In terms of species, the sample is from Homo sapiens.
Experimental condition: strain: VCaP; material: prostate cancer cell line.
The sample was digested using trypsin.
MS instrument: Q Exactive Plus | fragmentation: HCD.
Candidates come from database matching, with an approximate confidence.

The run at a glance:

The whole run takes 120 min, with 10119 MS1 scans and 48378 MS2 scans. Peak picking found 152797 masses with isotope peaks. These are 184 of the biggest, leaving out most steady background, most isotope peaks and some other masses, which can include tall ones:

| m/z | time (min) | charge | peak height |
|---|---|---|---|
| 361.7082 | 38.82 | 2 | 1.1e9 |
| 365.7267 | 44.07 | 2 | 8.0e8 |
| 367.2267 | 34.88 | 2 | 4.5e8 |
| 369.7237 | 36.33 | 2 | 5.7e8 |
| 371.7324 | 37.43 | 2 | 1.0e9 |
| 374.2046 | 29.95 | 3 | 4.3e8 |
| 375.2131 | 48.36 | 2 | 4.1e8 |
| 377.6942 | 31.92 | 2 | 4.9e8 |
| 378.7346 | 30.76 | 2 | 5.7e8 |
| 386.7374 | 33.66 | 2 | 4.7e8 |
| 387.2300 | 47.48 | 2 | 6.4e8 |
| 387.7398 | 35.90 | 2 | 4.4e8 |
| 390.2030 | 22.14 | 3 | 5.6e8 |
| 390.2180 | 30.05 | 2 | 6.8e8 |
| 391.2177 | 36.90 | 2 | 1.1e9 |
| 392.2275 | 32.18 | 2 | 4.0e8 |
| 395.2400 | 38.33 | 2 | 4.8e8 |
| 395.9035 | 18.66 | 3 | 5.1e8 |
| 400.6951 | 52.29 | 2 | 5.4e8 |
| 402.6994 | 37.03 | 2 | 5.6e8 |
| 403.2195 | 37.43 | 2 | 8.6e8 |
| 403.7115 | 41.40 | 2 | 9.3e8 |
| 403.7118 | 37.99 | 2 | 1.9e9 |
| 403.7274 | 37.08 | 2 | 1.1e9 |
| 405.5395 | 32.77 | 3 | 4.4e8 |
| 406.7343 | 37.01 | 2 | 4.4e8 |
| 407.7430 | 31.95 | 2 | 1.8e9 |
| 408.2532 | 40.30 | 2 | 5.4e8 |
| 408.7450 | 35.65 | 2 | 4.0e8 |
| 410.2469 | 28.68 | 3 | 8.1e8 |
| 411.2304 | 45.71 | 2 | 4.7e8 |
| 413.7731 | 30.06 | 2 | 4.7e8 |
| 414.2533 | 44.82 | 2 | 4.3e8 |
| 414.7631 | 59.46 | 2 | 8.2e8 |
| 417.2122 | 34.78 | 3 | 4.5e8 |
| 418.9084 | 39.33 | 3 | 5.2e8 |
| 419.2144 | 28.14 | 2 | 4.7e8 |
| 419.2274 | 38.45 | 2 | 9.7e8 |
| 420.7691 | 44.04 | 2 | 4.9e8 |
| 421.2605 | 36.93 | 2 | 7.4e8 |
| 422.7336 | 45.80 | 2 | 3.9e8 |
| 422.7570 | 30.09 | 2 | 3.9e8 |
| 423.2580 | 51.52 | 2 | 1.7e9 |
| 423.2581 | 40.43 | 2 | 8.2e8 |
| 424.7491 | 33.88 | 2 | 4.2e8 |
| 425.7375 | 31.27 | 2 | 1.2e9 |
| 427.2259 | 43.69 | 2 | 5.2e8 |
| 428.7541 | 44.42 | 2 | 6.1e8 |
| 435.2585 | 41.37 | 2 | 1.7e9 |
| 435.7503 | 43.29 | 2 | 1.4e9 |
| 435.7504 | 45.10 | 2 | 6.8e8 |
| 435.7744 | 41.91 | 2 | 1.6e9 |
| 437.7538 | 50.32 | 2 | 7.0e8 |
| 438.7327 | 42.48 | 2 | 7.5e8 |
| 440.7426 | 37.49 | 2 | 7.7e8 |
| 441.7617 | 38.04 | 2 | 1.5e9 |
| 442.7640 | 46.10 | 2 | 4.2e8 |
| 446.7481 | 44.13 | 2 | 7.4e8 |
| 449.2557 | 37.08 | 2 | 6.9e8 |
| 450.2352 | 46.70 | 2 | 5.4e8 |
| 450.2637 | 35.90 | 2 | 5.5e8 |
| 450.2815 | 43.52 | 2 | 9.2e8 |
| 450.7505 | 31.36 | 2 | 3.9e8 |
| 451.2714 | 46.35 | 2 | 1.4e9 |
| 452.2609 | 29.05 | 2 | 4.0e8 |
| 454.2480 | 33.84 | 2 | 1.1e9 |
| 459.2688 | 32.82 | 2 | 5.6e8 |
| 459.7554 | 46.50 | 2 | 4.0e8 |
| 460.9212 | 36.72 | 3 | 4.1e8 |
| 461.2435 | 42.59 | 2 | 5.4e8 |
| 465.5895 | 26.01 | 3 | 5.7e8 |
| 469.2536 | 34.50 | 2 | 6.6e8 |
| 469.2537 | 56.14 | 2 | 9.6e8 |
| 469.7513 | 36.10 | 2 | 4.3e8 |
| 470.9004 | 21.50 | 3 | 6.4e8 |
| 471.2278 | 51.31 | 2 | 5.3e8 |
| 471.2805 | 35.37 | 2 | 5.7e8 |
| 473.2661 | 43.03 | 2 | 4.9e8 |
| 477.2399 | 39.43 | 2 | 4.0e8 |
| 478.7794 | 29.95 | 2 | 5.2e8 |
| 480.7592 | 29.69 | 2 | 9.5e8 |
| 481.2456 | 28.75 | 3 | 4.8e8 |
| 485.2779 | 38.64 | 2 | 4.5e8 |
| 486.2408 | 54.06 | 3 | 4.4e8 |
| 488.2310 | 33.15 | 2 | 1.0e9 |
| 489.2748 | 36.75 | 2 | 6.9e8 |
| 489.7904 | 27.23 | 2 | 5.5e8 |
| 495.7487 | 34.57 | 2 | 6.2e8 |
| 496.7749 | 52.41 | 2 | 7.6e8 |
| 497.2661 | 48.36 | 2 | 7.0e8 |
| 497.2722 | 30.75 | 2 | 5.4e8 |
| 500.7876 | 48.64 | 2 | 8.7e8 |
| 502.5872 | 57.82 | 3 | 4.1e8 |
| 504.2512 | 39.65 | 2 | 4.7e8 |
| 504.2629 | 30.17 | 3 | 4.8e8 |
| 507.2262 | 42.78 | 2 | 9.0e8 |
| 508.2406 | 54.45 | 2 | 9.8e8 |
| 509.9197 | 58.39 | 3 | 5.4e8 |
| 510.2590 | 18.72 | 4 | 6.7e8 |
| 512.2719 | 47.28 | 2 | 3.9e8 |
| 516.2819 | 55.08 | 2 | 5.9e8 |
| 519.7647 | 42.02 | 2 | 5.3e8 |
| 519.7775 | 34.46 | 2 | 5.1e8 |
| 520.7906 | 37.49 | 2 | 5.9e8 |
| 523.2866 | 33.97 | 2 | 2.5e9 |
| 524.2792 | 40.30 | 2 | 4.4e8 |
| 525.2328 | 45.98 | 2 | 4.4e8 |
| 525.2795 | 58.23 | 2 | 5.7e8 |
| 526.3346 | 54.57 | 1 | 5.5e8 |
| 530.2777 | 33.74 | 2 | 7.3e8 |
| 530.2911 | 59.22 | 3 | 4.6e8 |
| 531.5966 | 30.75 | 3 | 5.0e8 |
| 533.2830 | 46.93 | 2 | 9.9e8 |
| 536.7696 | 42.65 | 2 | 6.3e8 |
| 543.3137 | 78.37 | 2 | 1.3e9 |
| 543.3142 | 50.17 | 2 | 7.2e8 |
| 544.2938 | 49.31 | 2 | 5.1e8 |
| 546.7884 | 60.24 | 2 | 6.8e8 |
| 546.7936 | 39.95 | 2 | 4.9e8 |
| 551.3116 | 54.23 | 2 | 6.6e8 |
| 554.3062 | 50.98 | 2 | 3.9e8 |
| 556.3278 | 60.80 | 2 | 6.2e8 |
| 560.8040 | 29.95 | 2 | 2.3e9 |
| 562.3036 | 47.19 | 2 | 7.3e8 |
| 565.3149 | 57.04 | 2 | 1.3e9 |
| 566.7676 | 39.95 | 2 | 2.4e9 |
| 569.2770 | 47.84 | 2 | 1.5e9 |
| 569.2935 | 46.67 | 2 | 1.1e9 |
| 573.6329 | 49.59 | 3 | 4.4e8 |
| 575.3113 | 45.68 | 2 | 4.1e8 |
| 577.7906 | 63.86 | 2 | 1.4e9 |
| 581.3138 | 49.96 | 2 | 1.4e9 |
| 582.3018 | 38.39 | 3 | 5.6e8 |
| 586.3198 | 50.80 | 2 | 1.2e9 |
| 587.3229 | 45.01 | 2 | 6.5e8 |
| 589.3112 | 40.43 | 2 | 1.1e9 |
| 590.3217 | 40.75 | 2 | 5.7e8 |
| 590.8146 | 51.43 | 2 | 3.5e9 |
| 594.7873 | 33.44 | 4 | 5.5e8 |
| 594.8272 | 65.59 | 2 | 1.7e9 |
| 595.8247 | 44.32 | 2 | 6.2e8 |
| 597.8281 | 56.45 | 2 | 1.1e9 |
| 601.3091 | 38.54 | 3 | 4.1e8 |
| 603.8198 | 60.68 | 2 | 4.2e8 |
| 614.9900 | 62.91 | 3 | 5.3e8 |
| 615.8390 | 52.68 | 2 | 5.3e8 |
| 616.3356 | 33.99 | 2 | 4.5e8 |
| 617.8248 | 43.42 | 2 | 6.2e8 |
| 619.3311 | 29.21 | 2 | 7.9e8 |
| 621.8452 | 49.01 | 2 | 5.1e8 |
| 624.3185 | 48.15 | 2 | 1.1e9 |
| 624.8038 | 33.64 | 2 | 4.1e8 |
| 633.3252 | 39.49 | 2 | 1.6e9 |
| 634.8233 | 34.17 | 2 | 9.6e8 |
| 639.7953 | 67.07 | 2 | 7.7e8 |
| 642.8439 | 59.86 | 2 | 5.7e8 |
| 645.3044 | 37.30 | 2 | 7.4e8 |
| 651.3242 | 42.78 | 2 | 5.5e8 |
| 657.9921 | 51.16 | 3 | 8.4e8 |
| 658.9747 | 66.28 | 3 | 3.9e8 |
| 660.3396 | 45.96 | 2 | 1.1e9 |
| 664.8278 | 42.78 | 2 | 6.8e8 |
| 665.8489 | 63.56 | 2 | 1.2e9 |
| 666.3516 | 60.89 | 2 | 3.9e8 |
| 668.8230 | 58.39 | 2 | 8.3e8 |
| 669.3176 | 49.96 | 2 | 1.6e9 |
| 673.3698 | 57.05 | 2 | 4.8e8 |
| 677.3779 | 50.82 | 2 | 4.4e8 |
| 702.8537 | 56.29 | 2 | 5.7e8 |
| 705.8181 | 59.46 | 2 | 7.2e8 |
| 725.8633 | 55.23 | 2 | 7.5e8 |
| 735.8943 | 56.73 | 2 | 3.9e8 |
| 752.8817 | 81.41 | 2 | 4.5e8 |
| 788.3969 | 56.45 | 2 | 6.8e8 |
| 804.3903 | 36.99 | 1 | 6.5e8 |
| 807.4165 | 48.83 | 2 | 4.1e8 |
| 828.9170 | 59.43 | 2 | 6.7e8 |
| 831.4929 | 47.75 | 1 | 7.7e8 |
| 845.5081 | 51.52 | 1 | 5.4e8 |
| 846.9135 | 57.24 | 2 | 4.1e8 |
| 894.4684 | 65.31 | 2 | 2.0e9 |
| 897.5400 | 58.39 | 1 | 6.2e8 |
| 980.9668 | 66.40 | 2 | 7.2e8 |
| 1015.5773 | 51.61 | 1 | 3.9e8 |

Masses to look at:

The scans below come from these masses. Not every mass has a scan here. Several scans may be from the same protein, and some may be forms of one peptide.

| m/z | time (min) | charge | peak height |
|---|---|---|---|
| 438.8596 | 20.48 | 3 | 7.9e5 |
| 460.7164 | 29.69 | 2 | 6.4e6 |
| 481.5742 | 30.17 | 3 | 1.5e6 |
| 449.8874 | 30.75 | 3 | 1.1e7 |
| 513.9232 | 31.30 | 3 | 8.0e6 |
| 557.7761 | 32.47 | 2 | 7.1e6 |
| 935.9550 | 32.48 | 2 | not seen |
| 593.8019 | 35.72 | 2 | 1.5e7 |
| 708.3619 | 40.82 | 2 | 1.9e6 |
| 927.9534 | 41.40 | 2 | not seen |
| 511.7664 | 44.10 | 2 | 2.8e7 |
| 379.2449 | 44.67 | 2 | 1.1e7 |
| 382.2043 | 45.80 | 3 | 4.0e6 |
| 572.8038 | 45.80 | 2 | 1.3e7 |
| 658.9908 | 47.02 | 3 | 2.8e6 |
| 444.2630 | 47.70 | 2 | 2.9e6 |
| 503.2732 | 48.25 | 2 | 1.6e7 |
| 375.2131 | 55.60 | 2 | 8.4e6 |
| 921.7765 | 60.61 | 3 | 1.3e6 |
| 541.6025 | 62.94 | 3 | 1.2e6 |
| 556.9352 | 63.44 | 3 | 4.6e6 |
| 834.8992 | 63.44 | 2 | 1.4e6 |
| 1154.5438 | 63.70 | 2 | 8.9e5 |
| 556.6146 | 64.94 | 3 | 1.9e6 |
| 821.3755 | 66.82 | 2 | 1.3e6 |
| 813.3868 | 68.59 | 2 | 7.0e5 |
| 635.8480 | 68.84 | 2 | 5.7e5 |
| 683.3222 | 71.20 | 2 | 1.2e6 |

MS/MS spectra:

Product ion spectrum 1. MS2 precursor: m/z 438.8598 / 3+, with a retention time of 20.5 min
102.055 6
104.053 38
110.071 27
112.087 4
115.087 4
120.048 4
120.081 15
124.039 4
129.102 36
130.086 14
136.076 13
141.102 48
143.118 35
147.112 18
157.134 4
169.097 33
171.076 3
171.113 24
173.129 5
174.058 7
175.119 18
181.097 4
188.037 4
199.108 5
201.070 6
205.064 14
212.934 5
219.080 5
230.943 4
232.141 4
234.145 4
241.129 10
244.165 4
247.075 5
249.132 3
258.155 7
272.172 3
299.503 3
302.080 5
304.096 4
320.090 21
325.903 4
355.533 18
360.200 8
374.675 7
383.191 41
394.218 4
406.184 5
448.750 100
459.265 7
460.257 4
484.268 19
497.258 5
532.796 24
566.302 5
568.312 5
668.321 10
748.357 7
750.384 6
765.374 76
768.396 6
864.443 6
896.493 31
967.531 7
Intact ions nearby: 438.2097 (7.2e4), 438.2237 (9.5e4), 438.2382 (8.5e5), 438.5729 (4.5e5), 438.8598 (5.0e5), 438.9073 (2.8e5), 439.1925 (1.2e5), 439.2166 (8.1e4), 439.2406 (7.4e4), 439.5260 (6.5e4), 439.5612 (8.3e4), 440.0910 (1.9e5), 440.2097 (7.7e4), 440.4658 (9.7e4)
Sequences that fit:
#1 MDGM(ox)VPGNHQGR	tentative, 55%
#2 M(ox)DGMVPGNHQGR	tentative, 45%
From: Exonuclease 3'-5' domain-containing protein 2 (EXD2, Q9NVH0)
Fragment annotation (top candidate): 175.119 = y1, 232.141 = y2, 360.200 = y3, 497.258 = y4, 249.132 = y4²⁺, 668.321 = y6, 765.374 = y7, 383.191 = y7²⁺, 864.443 = y8, 247.075 = b2, 304.096 = b3, 374.675 = y7-NH3²⁺, 219.080 = a2, 320.090 = internal-DGM(ox), 406.184 = internal-PGNH, 104.053 = imm M, 110.071 = imm H, 112.087 = imm R-NH3

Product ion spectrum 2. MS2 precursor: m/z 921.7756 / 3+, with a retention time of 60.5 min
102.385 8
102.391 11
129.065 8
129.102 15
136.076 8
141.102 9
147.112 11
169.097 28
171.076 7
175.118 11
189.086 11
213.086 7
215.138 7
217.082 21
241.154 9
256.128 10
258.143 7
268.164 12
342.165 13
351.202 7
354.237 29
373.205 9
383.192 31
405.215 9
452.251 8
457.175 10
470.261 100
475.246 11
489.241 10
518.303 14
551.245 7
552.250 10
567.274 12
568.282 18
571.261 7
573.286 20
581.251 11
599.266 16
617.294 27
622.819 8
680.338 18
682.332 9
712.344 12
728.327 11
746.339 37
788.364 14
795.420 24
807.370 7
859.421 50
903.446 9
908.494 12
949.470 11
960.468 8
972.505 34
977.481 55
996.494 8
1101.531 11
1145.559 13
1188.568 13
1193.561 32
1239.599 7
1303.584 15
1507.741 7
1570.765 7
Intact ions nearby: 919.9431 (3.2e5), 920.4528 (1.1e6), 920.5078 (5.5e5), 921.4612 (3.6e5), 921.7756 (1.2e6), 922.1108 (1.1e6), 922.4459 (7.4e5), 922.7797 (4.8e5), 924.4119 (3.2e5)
Sequences that fit:
#1 TDPGTATNHQGLPAVDSEILEM(ox)PPEK	good, 90%
From: UBX domain-containing protein 7 (UBXN7, O94888)
Fragment annotation: 147.112 = y1, 373.205 = y3, 470.261 = y4, 617.294 = y5, 746.339 = y6, 859.421 = y7, 972.505 = y8, 1101.531 = y9, 1188.568 = y10, 1303.584 = y11, 1570.765 = y14, 217.082 = b2, 1193.561 = b12, 788.364 = b16²⁺, 129.102 = y1-H2O, 258.143 = y2-H2O, 452.251 = y4-H2O, 728.327 = y6-H2O, 795.420 = y7-CH4SO, 1239.599 = y11-CH4SO, 189.086 = a2, 141.102 = internal-PA-CO, 169.097 = internal-PA, 213.086 = internal-DP, 256.128 = internal-PGT, 268.164 = internal-GLP, 383.192 = internal-PAVD, 599.266 = internal-PAVDSE

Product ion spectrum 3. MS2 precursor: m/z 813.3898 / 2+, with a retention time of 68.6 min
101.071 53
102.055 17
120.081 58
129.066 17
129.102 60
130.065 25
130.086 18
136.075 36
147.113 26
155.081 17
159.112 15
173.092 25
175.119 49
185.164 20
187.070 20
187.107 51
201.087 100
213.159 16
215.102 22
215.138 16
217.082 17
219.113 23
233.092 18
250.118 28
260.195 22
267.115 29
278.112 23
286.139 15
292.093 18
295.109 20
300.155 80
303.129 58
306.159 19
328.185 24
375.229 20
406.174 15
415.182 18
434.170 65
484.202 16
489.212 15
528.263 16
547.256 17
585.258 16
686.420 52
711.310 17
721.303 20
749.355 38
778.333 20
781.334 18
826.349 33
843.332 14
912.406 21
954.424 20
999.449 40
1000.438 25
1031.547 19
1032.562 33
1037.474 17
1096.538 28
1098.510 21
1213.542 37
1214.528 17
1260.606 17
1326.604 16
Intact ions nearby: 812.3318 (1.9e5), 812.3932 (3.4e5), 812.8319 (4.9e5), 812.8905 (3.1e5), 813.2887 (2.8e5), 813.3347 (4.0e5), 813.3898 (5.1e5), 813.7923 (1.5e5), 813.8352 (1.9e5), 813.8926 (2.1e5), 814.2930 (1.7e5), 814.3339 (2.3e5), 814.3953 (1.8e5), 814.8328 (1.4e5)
Sequences that fit:
#1 AEVIDVSYGMADDLK	firm, 99%
From: Inactive N-acetylated-alpha-linked acidic dipeptidase-like protein 2 (NAALADL2, Q58DX5)
Fragment annotation: 147.113 = y1, 260.195 = y2, 375.229 = y3, 749.355 = y7, 912.406 = y8, 999.449 = y9, 1098.510 = y10, 1213.542 = y11, 1326.604 = y12, 201.087 = b2, 300.155 = b3, 528.263 = b5, 129.102 = y1-H2O, 130.086 = y1-NH3, 173.092 = a2, 328.185 = internal-VID, 415.182 = internal-ADDL, 102.055 = imm E, 136.075 = imm Y

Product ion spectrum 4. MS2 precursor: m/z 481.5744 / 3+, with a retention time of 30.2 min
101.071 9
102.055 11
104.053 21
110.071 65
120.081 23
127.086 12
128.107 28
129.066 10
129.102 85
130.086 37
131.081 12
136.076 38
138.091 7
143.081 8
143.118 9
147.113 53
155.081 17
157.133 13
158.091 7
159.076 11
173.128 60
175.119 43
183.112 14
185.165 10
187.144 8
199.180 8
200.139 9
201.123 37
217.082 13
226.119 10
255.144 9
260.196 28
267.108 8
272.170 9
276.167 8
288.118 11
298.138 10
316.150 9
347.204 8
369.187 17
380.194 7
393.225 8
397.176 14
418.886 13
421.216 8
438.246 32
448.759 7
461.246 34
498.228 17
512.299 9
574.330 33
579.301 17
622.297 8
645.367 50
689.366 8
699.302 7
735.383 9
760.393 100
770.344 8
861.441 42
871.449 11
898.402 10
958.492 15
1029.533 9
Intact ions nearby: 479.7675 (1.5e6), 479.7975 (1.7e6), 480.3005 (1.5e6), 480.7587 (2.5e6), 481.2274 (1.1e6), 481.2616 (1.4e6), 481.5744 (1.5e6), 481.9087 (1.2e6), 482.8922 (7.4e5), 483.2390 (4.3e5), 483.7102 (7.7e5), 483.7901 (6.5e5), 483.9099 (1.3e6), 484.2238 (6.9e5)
Sequences that fit:
#1 MGPGAASGGERPN(deam)LK	fair, 80%
From: Ras-related protein Rab-1B (RAB1B, Q9H0U4) (or a close relative), if the peptide is right
Fragment annotation: 147.113 = y1, 260.196 = y2, 871.449 = y8, 958.492 = y9, 1029.533 = y10, 579.301 = y12²⁺, 418.886 = y13³⁺, 129.102 = y1-H2O, 130.086 = y1-NH3, 102.055 = imm E, 104.053 = imm M

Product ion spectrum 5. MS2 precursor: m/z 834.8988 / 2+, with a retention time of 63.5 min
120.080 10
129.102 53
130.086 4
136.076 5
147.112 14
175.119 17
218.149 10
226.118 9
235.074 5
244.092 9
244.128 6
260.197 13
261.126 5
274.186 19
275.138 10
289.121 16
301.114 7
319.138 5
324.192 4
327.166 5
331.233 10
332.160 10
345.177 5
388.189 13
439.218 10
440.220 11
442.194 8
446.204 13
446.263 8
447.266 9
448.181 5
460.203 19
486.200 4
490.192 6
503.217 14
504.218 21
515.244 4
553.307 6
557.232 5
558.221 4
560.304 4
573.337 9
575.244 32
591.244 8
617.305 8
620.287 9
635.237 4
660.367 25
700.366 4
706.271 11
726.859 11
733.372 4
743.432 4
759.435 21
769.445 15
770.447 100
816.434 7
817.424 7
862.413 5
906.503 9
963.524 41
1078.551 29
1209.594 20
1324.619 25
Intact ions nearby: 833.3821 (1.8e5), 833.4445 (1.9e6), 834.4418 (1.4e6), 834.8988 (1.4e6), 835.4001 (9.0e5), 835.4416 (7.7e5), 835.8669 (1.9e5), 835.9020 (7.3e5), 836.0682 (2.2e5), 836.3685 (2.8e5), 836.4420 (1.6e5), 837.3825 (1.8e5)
Sequences that fit:
#1 TDKDMDGFVSGLEVR	firm, 99%
From: Epidermal growth factor receptor substrate 15 (EPS15, P42566)
Fragment annotation: 175.119 = y1, 274.186 = y2, 573.337 = y5, 660.367 = y6, 759.435 = y7, 906.503 = y8, 963.524 = y9, 1078.551 = y10, 1209.594 = y11, 1324.619 = y12, 726.859 = y13²⁺, 345.177 = b3, 460.203 = b4, 591.244 = b5, 706.271 = b6, 327.166 = b3-H2O, 442.194 = b4-H2O, 226.118 = internal-VSG-H2O, 244.128 = internal-VSG, 120.080 = imm F

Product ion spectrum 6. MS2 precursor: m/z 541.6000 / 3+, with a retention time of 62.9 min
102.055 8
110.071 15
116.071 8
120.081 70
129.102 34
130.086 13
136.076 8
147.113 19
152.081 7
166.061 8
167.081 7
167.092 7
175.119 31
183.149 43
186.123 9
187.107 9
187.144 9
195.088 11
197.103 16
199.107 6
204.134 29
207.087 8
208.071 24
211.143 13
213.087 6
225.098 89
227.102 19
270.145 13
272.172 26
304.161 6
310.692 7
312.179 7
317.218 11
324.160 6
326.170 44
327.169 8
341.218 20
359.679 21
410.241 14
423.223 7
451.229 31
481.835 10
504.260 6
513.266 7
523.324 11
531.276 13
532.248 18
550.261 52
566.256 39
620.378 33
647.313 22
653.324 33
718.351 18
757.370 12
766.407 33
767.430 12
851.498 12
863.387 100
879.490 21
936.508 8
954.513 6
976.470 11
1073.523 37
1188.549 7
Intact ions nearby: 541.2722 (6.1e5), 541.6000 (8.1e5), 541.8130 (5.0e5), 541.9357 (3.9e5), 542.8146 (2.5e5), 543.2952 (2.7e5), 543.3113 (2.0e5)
Sequences that fit:
#1 SHPLDPID(-h2o)TVDFER	tentative, 60%
#2 SHPLDPIDT(-h2o)VDFER	speculative, 25%
From: Glutamine--tRNA ligase (QARS1, P47897)
Fragment annotation (top candidate): 175.119 = y1, 304.161 = y2, 451.229 = y3, 566.256 = y4, 863.387 = y7, 976.470 = y8, 1073.523 = y9, 1188.549 = y10, 225.098 = b2, 550.261 = b5, 647.313 = b6, 324.160 = b6²⁺, 207.087 = b2-H2O, 532.248 = b5-H2O, 197.103 = a2, 183.149 = internal-PL-CO, 211.143 = internal-PL, 213.087 = internal-DP, 326.170 = internal-PLD, 423.223 = internal-PLDP, 102.055 = imm E, 110.071 = imm H, 120.081 = imm F

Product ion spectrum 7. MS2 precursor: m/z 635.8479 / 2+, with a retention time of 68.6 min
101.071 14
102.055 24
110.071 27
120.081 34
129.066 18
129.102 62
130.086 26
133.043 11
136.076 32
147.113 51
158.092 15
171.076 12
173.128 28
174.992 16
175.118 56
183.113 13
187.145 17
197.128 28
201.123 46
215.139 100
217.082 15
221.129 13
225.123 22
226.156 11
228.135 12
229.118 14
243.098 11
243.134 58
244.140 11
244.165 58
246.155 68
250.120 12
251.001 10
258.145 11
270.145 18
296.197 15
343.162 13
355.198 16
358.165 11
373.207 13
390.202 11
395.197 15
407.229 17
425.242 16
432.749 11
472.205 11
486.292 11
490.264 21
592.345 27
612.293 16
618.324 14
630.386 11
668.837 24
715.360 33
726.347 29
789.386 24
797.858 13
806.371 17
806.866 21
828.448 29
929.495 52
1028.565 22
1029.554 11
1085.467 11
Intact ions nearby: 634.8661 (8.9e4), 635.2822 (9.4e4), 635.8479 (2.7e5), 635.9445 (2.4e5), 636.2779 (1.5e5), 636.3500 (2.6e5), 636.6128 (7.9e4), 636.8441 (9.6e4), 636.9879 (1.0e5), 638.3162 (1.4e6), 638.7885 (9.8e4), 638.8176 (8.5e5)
Sequences that fit:
#1 ELVTLNDLEPK	firm, 99%
From: Galactosylgalactosylxylosylprotein 3-beta-glucuronosyltransferase 1 (B3GAT1, Q9P2W7)
Fragment annotation: 147.113 = y1, 244.165 = y2, 373.207 = y3, 486.292 = y4, 715.360 = y6, 828.448 = y7, 929.495 = y8, 1028.565 = y9, 243.134 = b2, 129.102 = y1-H2O, 130.086 = y1-NH3, 226.156 = y2-H2O, 355.198 = y3-H2O, 225.123 = b2-H2O, 425.242 = b4-H2O, 102.055 = a1, 215.139 = a2, 343.162 = internal-LND, 472.205 = internal-NDLE

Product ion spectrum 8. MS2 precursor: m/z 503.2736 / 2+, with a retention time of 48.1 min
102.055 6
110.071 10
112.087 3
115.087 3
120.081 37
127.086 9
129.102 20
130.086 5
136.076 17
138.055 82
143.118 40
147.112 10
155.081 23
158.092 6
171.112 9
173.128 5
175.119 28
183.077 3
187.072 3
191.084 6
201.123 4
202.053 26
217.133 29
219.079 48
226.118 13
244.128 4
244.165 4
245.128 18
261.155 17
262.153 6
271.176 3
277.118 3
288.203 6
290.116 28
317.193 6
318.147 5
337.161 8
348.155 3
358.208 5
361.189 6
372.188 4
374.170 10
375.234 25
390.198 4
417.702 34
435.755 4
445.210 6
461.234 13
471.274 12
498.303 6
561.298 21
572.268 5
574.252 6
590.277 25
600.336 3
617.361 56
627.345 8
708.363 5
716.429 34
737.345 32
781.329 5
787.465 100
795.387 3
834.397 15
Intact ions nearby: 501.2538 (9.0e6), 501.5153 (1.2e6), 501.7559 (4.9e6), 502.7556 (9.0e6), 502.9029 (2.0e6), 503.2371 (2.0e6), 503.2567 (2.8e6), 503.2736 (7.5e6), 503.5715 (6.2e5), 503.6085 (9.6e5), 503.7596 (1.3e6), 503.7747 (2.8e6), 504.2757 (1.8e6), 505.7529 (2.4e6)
Sequences that fit:
#1 AM(ox)AVLESLR	firm, 99%
From: Glutamine--tRNA ligase (QARS1, P47897)
Fragment annotation: 175.119 = y1, 288.203 = y2, 375.234 = y3, 617.361 = y5, 716.429 = y6, 787.465 = y7, 219.079 = b2, 290.116 = b3, 158.092 = y1-NH3, 271.176 = y2-NH3, 358.208 = y3-NH3, 244.128 = y4-NH3²⁺, 600.336 = y5-NH3, 155.081 = b2-CH4SO, 226.118 = b3-CH4SO, 191.084 = a2, 471.274 = p-CH4SO²⁺, 318.147 = internal-M(ox)AV, 102.055 = imm E, 112.087 = imm R-NH3
Likely interfering peptide: GLPFEAENK, charge 2, m/z 502.76; its peaks: 147.112 = y1, 171.112 = b2, 261.155 = y2, 390.198 = y3, 461.234 = y4, 590.277 = y5, 737.345 = y6, 834.397 = y7

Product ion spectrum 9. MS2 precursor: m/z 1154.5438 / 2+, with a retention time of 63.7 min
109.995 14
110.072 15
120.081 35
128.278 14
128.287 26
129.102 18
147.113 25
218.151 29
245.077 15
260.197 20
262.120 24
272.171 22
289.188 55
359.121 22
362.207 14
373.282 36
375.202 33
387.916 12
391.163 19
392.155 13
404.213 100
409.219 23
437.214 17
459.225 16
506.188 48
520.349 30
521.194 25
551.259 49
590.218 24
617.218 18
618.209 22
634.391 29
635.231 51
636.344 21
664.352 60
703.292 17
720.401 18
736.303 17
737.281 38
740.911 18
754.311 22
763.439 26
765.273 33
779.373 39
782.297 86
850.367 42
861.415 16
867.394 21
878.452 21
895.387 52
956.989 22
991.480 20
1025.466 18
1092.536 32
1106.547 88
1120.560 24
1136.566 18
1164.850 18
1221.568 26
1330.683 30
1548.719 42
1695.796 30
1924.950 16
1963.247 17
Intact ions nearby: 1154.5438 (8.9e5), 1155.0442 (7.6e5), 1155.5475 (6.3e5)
Sequences that fit: unknown

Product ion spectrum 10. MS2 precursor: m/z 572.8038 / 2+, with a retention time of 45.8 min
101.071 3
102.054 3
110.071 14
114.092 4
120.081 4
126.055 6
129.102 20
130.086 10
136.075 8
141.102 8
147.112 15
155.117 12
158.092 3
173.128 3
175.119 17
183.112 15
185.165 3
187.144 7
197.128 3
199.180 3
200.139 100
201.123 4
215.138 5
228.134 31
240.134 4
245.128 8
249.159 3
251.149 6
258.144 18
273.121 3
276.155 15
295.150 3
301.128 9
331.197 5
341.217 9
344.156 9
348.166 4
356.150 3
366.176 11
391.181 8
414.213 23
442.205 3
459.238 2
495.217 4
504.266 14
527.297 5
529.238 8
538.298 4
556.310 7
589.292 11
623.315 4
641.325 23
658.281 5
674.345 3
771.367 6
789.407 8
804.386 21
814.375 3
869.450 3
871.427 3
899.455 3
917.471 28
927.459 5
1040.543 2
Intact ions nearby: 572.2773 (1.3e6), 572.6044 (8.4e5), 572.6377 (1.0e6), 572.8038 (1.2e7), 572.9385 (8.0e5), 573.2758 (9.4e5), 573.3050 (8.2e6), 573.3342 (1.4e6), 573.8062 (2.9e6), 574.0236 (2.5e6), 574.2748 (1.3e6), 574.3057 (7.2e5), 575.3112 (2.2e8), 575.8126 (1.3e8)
Sequences that fit:
#1 NILYHLDEK	firm, 99%
From: Inactive N-acetylated-alpha-linked acidic dipeptidase-like protein 2 (NAALADL2, Q58DX5)
Fragment annotation: 147.112 = y1, 276.155 = y2, 391.181 = y3, 504.266 = y4, 641.325 = y5, 804.386 = y6, 917.471 = y7, 459.238 = y7²⁺, 228.134 = b2, 341.217 = b3, 869.450 = b7, 129.102 = y1-H2O, 130.086 = y1-NH3, 258.144 = y2-H2O, 623.315 = y5-H2O, 899.455 = y7-H2O, 200.139 = a2, 251.149 = internal-HL, 301.128 = internal-YH, 366.176 = internal-HLD, 414.213 = internal-LYH, 495.217 = internal-HLDE, 527.297 = internal-ILYH, 529.238 = internal-YHLD, 102.054 = imm E, 110.071 = imm H, 136.075 = imm Y

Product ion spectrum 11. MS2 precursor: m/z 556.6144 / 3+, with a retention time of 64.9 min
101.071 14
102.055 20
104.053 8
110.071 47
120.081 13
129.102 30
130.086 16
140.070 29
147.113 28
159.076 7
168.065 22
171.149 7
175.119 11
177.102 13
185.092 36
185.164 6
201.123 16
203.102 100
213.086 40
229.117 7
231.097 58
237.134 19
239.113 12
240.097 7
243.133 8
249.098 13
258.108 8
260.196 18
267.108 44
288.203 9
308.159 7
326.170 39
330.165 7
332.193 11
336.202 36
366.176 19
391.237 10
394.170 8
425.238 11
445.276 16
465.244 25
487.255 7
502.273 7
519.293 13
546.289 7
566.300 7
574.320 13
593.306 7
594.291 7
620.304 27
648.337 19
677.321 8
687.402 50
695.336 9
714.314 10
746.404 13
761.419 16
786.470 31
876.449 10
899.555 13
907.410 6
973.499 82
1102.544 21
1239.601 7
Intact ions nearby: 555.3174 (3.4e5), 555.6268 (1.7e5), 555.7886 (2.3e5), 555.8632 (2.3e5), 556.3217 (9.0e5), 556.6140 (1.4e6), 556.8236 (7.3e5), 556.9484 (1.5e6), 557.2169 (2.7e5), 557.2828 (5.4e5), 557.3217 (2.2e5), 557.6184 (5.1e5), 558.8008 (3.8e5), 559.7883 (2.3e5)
Sequences that fit:
#1 TEVVHEPDIEQMLK	firm, 99%
From: Stonin-1 (STON1, Q9Y6Q2)
Fragment annotation: 147.113 = y1, 260.196 = y2, 391.237 = y3, 519.293 = y4, 648.337 = y5, 761.419 = y6, 876.449 = y7, 973.499 = y8, 487.255 = y8²⁺, 1102.544 = y9, 1239.601 = y10, 620.304 = y10²⁺, 231.097 = b2, 330.165 = b3, 695.336 = b6, 907.410 = b8, 129.102 = y1-H2O, 130.086 = y1-NH3, 502.273 = y4-NH3, 213.086 = b2-H2O, 677.321 = b6-H2O, 203.102 = a2, 201.123 = internal-EV-CO, 229.117 = internal-EV, 237.134 = internal-VH, 239.113 = internal-HE-CO, 240.097 = internal-EQ-H2O, 243.133 = internal-IE, 249.098 = internal-HE-H2O, 258.108 = internal-EQ, 267.108 = internal-HE, 336.202 = internal-VVH, 366.176 = internal-VHE, 465.244 = internal-EVVH, 714.314 = internal-PDIEQM, 101.071 = imm Q, 102.055 = imm E, 104.053 = imm M, 110.071 = imm H
Likely interfering peptide: DPLVIELGQK, charge 2, m/z 556.32; its peaks: 326.170 = b3, 332.193 = y3, 425.238 = b4, 445.276 = y4, 574.320 = y5, 687.402 = y6, 786.470 = y7, 899.555 = y8

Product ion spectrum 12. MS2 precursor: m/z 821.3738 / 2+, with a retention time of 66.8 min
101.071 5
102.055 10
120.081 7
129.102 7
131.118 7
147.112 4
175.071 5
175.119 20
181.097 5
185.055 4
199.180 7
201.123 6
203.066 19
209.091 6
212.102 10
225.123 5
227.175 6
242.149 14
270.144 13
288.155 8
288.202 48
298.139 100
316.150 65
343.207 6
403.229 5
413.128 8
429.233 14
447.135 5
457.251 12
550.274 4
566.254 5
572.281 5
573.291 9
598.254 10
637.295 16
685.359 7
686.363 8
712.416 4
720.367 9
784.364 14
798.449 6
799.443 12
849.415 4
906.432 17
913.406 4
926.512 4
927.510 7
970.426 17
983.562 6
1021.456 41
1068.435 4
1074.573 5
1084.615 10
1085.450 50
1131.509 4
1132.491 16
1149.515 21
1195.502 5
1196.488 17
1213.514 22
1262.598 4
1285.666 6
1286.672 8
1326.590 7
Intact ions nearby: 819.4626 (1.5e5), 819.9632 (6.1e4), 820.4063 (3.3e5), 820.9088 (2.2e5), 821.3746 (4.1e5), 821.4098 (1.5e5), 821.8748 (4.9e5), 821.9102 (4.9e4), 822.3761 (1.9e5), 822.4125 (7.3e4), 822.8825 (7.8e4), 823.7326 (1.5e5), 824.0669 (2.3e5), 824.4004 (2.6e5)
Sequences that fit:
#1 DSLLQDGEFSM(ox)DLR	firm, 99%
From: Profilin-1 (PFN1, P07737)
Fragment annotation: 175.119 = y1, 288.202 = y2, 403.229 = y3, 637.295 = y5, 784.364 = y6, 913.406 = y7, 970.426 = y8, 1085.450 = y9, 1213.514 = y10, 1326.590 = y11, 203.066 = b2, 316.150 = b3, 429.233 = b4, 720.367 = y6-CH4SO, 906.432 = y8-CH4SO, 1021.456 = y9-CH4SO, 1068.435 = y9-NH3, 1149.515 = y10-CH4SO, 1195.502 = y10-H2O, 1196.488 = y10-NH3, 598.254 = y10-H2O²⁺, 1262.598 = y11-CH4SO, 185.055 = b2-H2O, 298.139 = b3-H2O, 175.071 = a2, 288.155 = a3, 199.180 = internal-LL-CO, 201.123 = internal-SL, 227.175 = internal-LL, 242.149 = internal-LQ, 101.071 = imm Q, 102.055 = imm E, 120.081 = imm F
Likely interfering peptide: EPEPNFQLLDNPAR, charge 2, m/z 820.41; its peaks: 343.207 = y3, 457.251 = y4, 572.281 = y5, 685.359 = y6, 798.449 = y7

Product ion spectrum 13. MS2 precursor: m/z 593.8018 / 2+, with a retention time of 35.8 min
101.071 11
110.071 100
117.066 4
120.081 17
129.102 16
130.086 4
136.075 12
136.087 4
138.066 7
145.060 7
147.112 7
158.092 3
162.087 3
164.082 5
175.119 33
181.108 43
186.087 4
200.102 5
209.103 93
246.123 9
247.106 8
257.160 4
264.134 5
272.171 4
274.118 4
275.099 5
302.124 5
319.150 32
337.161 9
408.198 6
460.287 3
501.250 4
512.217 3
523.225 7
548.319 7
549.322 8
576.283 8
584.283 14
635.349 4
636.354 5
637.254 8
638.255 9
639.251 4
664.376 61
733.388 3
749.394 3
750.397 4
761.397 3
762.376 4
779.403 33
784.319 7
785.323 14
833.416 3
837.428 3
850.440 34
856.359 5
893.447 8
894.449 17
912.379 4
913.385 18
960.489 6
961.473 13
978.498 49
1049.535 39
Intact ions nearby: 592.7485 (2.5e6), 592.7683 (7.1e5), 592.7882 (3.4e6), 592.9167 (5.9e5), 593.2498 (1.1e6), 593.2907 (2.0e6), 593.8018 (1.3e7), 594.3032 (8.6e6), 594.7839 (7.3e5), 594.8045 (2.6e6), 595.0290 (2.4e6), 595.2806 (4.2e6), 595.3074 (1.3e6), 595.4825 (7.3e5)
Sequences that fit:
#1 HAQAN(deam)GFSVVR	firm, 99%
From: Methionine aminopeptidase 1 (METAP1, P53582)
Fragment annotation: 175.119 = y1, 460.287 = y4, 664.376 = y6, 779.403 = y7, 850.440 = y8, 978.498 = y9, 1049.535 = y10, 209.103 = b2, 337.161 = b3, 408.198 = b4, 523.225 = b5, 158.092 = y1-NH3, 257.160 = y2-NH3, 761.397 = y7-H2O, 762.376 = y7-NH3, 833.416 = y8-NH3, 960.489 = y9-H2O, 961.473 = y9-NH3, 319.150 = b3-H2O, 181.108 = a2, 200.102 = internal-AQ, 101.071 = imm Q, 110.071 = imm H, 120.081 = imm F

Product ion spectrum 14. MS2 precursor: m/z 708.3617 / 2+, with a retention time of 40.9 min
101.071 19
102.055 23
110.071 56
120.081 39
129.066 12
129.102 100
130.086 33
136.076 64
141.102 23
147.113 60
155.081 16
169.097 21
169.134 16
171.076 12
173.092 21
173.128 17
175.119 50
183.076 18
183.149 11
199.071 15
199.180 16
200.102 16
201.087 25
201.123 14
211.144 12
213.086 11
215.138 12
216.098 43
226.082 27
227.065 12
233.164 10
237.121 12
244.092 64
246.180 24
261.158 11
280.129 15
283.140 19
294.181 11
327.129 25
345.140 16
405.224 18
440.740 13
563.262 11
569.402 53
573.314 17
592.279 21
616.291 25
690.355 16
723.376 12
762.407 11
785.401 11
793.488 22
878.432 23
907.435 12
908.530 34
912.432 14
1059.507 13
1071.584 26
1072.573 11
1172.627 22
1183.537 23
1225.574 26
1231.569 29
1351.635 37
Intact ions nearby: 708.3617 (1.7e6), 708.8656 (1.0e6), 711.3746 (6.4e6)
Sequences that fit:
#1 NETYN(deam)SHPLLVK	firm, 99%
From: THO complex subunit 2 (THOC2, Q8NI27)
Fragment annotation: 147.113 = y1, 246.180 = y2, 569.402 = y5, 793.488 = y7, 1071.584 = y9, 1172.627 = y10, 244.092 = b2, 345.140 = b3, 129.102 = y1-H2O, 130.086 = y1-NH3, 226.082 = b2-H2O, 227.065 = b2-NH3, 327.129 = b3-H2O, 216.098 = a2, 102.055 = imm E, 110.071 = imm H, 136.076 = imm Y

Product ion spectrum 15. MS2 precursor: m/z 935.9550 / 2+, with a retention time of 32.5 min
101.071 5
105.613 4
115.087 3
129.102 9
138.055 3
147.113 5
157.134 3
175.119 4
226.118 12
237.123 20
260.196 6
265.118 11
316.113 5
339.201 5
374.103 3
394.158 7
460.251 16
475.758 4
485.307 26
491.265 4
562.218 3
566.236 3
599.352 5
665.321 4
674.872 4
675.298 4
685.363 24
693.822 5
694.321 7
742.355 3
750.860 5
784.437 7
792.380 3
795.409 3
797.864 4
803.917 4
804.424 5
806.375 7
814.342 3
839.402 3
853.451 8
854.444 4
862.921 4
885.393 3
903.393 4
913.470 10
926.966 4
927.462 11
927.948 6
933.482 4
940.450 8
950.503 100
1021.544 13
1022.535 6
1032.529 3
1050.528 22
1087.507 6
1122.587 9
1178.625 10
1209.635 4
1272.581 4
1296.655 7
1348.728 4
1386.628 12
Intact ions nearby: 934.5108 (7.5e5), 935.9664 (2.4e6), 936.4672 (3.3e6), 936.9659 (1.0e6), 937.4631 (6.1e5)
Sequences that fit:
#1 ALQDM(ox)SSTAPPAPQPSTR	firm, 99%
From: Phosphatidylinositol 3,4,5-trisphosphate 5-phosphatase 2 (INPPL1, O15357)
Fragment annotation: 175.119 = y1, 460.251 = y4, 685.363 = y6, 853.451 = y8, 950.503 = y9, 475.758 = y9²⁺, 1021.544 = y10, 1122.587 = y11, 1209.635 = y12, 1296.655 = y13, 933.482 = y9-NH3, 903.393 = b9-H2O, 157.134 = a2, 491.265 = internal-PPAPQ, 101.071 = imm Q
Likely interfering peptide: TYEEGLKHEANNPQLK, charge 2, m/z 935.97; its peaks: 147.113 = y1, 260.196 = y2, 265.118 = b2, 394.158 = b3, 485.307 = y4, 599.352 = y5, 913.470 = y8, 1050.528 = y9, 1087.507 = b9, 1178.625 = y10, 1272.581 = b11, 1348.728 = y12, 1386.628 = b12

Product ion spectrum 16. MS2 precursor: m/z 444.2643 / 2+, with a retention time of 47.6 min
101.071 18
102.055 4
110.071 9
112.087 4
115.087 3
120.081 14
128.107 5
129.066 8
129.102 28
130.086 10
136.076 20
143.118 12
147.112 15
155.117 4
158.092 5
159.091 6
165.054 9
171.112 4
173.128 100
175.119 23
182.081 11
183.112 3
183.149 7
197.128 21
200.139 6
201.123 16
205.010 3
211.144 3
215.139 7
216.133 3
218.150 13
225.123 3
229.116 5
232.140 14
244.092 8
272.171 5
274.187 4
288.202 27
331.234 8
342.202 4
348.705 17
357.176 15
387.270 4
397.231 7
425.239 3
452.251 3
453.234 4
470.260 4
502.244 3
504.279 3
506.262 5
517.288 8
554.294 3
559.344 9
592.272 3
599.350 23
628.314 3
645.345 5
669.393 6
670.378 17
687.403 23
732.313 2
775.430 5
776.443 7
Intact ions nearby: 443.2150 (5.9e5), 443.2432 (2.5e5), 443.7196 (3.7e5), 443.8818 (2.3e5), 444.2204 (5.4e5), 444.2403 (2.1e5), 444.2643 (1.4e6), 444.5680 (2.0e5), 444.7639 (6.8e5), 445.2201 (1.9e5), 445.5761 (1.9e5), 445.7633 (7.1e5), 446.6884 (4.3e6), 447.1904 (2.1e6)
Sequences that fit:
#1 TVQDLLAK	firm, 99%
From: Tuftelin (TUFT1, Q9NNX1)
Fragment annotation: 147.112 = y1, 218.150 = y2, 331.234 = y3, 559.344 = y5, 687.403 = y6, 201.123 = b2, 670.378 = b6, 129.102 = y1-H2O, 130.086 = y1-NH3, 200.139 = y2-H2O, 669.393 = y6-H2O, 183.112 = b2-H2O, 173.128 = a2, 342.202 = internal-DLL, 357.176 = internal-QDL, 470.260 = internal-QDLL, 101.071 = imm Q

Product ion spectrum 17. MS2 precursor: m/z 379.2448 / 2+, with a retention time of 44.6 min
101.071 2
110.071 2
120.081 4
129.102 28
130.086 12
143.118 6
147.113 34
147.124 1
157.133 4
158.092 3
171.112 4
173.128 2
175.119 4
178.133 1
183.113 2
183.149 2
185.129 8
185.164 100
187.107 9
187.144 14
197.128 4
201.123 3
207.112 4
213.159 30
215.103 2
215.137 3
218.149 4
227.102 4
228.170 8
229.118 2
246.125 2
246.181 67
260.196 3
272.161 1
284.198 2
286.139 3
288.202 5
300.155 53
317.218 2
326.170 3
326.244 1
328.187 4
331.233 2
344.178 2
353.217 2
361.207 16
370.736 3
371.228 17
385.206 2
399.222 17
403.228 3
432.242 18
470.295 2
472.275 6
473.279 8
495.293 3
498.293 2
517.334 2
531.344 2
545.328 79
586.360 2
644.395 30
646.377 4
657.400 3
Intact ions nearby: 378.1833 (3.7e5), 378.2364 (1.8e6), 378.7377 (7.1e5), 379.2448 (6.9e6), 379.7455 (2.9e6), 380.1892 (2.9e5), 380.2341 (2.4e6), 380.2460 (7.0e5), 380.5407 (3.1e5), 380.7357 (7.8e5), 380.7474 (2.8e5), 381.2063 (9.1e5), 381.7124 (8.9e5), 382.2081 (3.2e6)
Sequences that fit:
#1 IVIADVK	tentative, 50%
#2 IVLADVK	tentative, 50%
From: Zinc finger protein 277 (ZNF277, Q9NRM2) (or a close relative)
Fragment annotation (top candidate): 147.113 = y1, 246.181 = y2, 361.207 = y3, 432.242 = y4, 545.328 = y5, 644.395 = y6, 213.159 = b2, 326.244 = b3, 129.102 = y1-H2O, 130.086 = y1-NH3, 228.170 = y2-H2O, 344.178 = y3-NH3, 185.164 = a2, 157.133 = internal-IA-CO, 185.129 = internal-IA, 187.107 = internal-DV-CO, 215.103 = internal-DV, 284.198 = internal-VIA, 286.139 = internal-ADV, 300.155 = internal-IAD, 399.222 = internal-VIAD

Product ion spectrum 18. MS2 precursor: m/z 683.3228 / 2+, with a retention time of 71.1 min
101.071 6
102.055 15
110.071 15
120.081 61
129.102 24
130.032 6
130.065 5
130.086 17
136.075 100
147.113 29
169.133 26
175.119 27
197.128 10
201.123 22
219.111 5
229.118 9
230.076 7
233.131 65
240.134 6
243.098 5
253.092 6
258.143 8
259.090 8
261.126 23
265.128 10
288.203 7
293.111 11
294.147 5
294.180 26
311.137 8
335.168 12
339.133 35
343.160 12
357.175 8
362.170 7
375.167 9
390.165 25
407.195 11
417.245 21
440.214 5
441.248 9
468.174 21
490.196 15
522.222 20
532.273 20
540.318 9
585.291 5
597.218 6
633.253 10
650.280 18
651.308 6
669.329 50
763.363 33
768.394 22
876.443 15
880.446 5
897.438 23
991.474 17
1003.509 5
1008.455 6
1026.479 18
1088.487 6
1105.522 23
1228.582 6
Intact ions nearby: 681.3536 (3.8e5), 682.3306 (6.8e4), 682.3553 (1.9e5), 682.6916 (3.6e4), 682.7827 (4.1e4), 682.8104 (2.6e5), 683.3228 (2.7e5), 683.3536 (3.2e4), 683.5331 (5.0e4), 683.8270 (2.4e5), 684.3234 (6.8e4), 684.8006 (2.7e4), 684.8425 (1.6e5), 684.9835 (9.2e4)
Sequences that fit:
#1 M(ox)LNDILQDMEK	firm, 99%
From: Inactive N-acetylated-alpha-linked acidic dipeptidase-like protein 2 (NAALADL2, Q58DX5)
Fragment annotation: 147.113 = y1, 407.195 = y3, 522.222 = y4, 650.280 = y5, 763.363 = y6, 876.443 = y7, 991.474 = y8, 1105.522 = y9, 261.126 = b2, 375.167 = b3, 490.196 = b4, 129.102 = y1-H2O, 130.086 = y1-NH3, 258.143 = y2-H2O, 390.165 = y3-NH3, 633.253 = y5-NH3, 1088.487 = y9-NH3, 197.128 = b2-CH4SO, 233.131 = a2, 343.160 = internal-LND, 357.175 = internal-LQD, 101.071 = imm Q, 102.055 = imm E

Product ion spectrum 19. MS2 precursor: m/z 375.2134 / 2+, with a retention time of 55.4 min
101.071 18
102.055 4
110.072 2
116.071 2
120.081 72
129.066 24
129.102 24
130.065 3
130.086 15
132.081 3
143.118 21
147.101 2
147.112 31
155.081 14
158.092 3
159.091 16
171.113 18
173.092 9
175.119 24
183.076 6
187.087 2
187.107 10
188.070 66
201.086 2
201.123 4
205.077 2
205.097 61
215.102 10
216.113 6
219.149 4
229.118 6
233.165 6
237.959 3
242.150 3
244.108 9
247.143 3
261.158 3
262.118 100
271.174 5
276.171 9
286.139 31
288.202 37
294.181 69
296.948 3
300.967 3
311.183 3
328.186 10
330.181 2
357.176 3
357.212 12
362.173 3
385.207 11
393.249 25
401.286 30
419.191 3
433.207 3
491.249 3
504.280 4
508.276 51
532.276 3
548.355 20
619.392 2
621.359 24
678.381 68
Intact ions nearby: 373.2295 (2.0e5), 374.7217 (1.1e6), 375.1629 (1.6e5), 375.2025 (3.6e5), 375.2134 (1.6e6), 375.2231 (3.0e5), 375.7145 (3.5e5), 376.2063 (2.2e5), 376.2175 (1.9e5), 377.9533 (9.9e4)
Sequences that fit:
#1 AGLDVFK	firm, 99%
From: Inactive N-acetylated-alpha-linked acidic dipeptidase-like protein 2 (NAALADL2, Q58DX5)
Fragment annotation: 147.112 = y1, 294.181 = y2, 393.249 = y3, 508.276 = y4, 621.359 = y5, 311.183 = y5²⁺, 678.381 = y6, 129.066 = b2, 242.150 = b3, 357.176 = b4, 129.102 = y1-H2O, 130.086 = y1-NH3, 276.171 = y2-H2O, 491.249 = y4-NH3, 101.071 = a2, 286.139 = internal-GLD, 328.186 = internal-LDV, 362.173 = internal-DVF, 385.207 = internal-GLDV, 120.081 = imm F

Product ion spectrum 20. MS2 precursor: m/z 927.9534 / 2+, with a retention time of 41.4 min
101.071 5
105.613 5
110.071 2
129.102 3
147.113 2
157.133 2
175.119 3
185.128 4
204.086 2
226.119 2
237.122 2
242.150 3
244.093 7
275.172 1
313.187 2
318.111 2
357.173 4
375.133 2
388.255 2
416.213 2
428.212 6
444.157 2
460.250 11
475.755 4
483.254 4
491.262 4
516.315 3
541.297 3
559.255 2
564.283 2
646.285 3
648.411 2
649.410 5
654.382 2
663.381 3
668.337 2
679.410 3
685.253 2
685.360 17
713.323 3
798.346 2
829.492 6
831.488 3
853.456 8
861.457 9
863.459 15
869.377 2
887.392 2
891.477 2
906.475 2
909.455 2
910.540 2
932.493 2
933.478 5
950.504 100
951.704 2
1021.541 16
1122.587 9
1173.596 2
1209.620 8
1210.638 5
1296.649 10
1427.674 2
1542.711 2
Relative to scan 15, the neutral mass is about 16.00 Da lighter. Recurring here: scan 15's y6, y8, y9, y9²⁺, y10, y11, y12 and y13.
Sequences that fit:
#1 ALQDMSSTAPPAPQPSTR	firm, 99%
From: Phosphatidylinositol 3,4,5-trisphosphate 5-phosphatase 2 (INPPL1, O15357)
Fragment annotation: 175.119 = y1, 460.250 = y4, 685.360 = y6, 853.456 = y8, 950.504 = y9, 475.755 = y9²⁺, 1021.541 = y10, 1122.587 = y11, 1209.620 = y12, 1296.649 = y13, 1542.711 = y15, 185.128 = b2, 313.187 = b3, 428.212 = b4, 559.255 = b5, 646.285 = b6, 668.337 = y6-NH3, 932.493 = y9-H2O, 933.478 = y9-NH3, 887.392 = b9-H2O, 157.133 = a2, 226.119 = internal-PQ, 242.150 = internal-LQ, 244.093 = internal-QD, 357.173 = internal-LQD, 375.133 = internal-QDM, 491.262 = internal-PPAPQ, 101.071 = imm Q

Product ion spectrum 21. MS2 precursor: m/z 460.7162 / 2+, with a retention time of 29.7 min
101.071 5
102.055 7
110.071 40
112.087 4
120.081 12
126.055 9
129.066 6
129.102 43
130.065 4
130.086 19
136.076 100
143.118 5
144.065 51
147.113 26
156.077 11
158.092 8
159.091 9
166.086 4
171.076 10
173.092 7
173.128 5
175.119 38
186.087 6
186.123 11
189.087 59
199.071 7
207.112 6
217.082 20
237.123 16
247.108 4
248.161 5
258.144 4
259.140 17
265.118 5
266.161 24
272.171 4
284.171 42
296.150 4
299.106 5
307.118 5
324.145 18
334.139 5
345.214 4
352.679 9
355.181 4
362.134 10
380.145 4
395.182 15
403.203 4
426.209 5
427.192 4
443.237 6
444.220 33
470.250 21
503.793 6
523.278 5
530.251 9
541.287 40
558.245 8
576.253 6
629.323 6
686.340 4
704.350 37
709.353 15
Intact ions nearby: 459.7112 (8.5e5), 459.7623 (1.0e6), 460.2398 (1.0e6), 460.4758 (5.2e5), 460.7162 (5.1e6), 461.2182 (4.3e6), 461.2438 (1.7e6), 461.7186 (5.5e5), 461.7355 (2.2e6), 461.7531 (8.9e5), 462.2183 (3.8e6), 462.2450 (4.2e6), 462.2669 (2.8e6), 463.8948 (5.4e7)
Sequences that fit:
#1 DTYAWHK	firm, 99%
From: Phosphatidylinositol 3,4,5-trisphosphate 5-phosphatase 2 (INPPL1, O15357)
Fragment annotation: 147.113 = y1, 284.171 = y2, 470.250 = y3, 541.287 = y4, 704.350 = y5, 352.679 = y5²⁺, 403.203 = y6²⁺, 217.082 = b2, 380.145 = b3, 129.102 = y1-H2O, 130.086 = y1-NH3, 266.161 = y2-H2O, 523.278 = y4-H2O, 199.071 = b2-H2O, 362.134 = b3-H2O, 189.087 = a2, 237.123 = internal-TY-CO, 247.108 = internal-TY-H2O, 265.118 = internal-TY, 296.150 = internal-WH-CO, 324.145 = internal-WH, 395.182 = internal-AWH, 558.245 = internal-YAWH, 110.071 = imm H, 136.076 = imm Y, 159.091 = imm W

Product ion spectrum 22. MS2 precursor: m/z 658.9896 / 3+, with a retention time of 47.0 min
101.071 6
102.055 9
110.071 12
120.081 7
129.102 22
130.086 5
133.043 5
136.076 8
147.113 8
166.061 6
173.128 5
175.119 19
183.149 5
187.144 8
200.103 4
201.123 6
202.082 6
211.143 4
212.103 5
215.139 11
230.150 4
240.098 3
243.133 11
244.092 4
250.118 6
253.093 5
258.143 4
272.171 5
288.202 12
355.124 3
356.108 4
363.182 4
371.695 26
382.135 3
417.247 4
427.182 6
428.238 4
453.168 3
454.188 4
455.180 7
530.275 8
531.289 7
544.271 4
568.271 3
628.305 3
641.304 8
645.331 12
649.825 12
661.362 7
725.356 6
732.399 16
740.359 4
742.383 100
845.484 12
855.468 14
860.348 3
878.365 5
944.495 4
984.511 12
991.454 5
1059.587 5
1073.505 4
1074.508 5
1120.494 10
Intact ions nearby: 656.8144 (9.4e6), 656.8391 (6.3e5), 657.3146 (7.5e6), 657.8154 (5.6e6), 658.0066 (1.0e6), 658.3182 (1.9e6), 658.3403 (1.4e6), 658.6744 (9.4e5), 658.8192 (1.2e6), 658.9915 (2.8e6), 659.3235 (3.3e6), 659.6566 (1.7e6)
Sequences that fit:
#1 TKNEAC(cam)SSLELPNNEIR	firm, 99%
From: Inactive N-acetylated-alpha-linked acidic dipeptidase-like protein 2 (NAALADL2, Q58DX5)
Fragment annotation: 175.119 = y1, 288.202 = y2, 417.247 = y3, 531.289 = y4, 645.331 = y5, 742.383 = y6, 371.695 = y6²⁺, 855.468 = y7, 428.238 = y7²⁺, 984.511 = y8, 230.150 = b2, 544.271 = b5, 878.365 = b8, 991.454 = b9, 1120.494 = b10, 628.305 = y5-NH3, 725.356 = y6-NH3, 363.182 = y6-NH3²⁺, 860.348 = b8-H2O, 173.128 = internal-SL-CO, 183.149 = internal-LP-CO, 201.123 = internal-SL, 211.143 = internal-LP, 212.103 = internal-PN, 215.139 = internal-LE-CO, 243.133 = internal-LE, 244.092 = internal-NE, 568.271 = internal-PNNEI, 102.055 = imm E, 133.043 = imm C(cam)

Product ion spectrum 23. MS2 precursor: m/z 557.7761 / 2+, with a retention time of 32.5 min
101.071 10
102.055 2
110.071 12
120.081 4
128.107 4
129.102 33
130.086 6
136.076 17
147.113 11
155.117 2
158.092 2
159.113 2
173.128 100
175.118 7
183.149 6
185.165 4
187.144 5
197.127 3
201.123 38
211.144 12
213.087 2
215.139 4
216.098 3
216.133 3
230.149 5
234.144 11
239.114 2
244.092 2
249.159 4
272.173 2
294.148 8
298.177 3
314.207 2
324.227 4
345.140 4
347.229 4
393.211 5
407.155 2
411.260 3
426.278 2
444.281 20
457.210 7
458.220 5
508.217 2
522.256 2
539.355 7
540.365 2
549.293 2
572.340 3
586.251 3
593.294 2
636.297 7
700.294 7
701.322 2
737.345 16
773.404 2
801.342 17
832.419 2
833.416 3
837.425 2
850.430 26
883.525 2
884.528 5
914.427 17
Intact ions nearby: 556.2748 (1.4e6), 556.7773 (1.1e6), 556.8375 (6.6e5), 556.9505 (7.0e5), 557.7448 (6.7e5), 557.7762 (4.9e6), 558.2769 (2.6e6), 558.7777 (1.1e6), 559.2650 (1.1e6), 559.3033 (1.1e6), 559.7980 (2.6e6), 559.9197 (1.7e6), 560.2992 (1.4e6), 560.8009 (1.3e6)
Sequences that fit:
#1 TVITNEYM(ox)K	firm, 99%
From: Phosphatidylinositol transfer protein alpha isoform (PITPNA, Q00169)
Fragment annotation: 147.113 = y1, 294.148 = y2, 457.210 = y3, 586.251 = y4, 700.294 = y5, 801.342 = y6, 914.427 = y7, 201.123 = b2, 314.207 = b3, 129.102 = y1-H2O, 130.086 = y1-NH3, 230.149 = y2-CH4SO, 393.211 = y3-CH4SO, 522.256 = y4-CH4SO, 636.297 = y5-CH4SO, 737.345 = y6-CH4SO, 850.430 = y7-CH4SO, 173.128 = a2, 187.144 = internal-IT-CO, 197.127 = internal-IT-H2O, 215.139 = internal-IT, 216.098 = internal-TN, 244.092 = internal-NE, 345.140 = internal-TNE, 407.155 = internal-NEY, 458.220 = internal-ITNE, 102.055 = imm E, 136.076 = imm Y

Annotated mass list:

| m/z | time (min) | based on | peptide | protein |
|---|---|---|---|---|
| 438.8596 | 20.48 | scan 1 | MDGM(ox)VPGNHQGR (site uncertain) | EXD2 |
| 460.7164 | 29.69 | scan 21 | DTYAWHK | INPPL1 |
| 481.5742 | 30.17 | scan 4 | MGPGAASGGERPN(deam)LK (uncertain) | RAB1B (or a close relative), if the peptide is right |
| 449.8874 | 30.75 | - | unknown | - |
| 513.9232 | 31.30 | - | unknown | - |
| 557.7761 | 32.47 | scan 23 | TVITNEYM(ox)K | PITPNA |
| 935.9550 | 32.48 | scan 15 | ALQDM(ox)SSTAPPAPQPSTR | INPPL1 |
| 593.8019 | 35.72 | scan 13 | HAQAN(deam)GFSVVR | METAP1 |
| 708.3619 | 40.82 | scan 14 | NETYN(deam)SHPLLVK | THOC2 |
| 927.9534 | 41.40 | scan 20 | ALQDMSSTAPPAPQPSTR | INPPL1 |
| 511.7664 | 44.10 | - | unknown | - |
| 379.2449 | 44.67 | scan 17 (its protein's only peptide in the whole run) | IVIADVK (I or L uncertain) | ZNF277 (or a close relative) (rests on one peptide) |
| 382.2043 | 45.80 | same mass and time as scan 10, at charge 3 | NILYHLDEK | NAALADL2 |
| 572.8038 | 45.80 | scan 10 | NILYHLDEK | NAALADL2 |
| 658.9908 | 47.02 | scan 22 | TKNEAC(cam)SSLELPNNEIR | NAALADL2 |
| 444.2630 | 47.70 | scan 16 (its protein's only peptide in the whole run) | TVQDLLAK | TUFT1 (rests on one peptide) |
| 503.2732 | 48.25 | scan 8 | AM(ox)AVLESLR | QARS1 |
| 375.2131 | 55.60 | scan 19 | AGLDVFK | NAALADL2 |
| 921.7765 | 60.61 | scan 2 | TDPGTATNHQGLPAVDSEILEM(ox)PPEK | UBXN7 |
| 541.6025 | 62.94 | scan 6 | SHPLDPID(-h2o)TVDFER (site uncertain) | QARS1 |
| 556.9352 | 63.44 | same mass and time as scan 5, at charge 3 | TDKDMDGFVSGLEVR | EPS15 |
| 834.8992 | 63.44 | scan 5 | TDKDMDGFVSGLEVR | EPS15 |
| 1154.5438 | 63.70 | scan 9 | unknown | - |
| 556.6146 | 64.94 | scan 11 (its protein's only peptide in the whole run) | TEVVHEPDIEQMLK | STON1 (rests on one peptide) |
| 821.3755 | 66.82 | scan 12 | DSLLQDGEFSM(ox)DLR | PFN1 |
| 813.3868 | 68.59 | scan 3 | AEVIDVSYGMADDLK | NAALADL2 |
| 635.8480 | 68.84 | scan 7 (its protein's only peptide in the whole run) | ELVTLNDLEPK | B3GAT1 (rests on one peptide) |
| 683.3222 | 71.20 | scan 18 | M(ox)LNDILQDMEK | NAALADL2 |

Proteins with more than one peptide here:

- Scans 3, 10, 18, 19 and 22: 5 peptides of Inactive N-acetylated-alpha-linked acidic dipeptidase-like protein 2 (NAALADL2, Q58DX5). These scans cover residues 274-288, 398-414, 707-717, 731-739 and 782-788 of its 795 residues.
- Scans 6 and 8: 2 peptides of Glutamine--tRNA ligase (QARS1, P47897). These scans cover residues 96-109 and 568-576 of its 775 residues.
- Scans 15, 20 and 21: 2 peptides of Phosphatidylinositol 3,4,5-trisphosphate 5-phosphatase 2 (INPPL1, O15357). These scans cover residues 285-302 and 669-675 of its 1258 residues.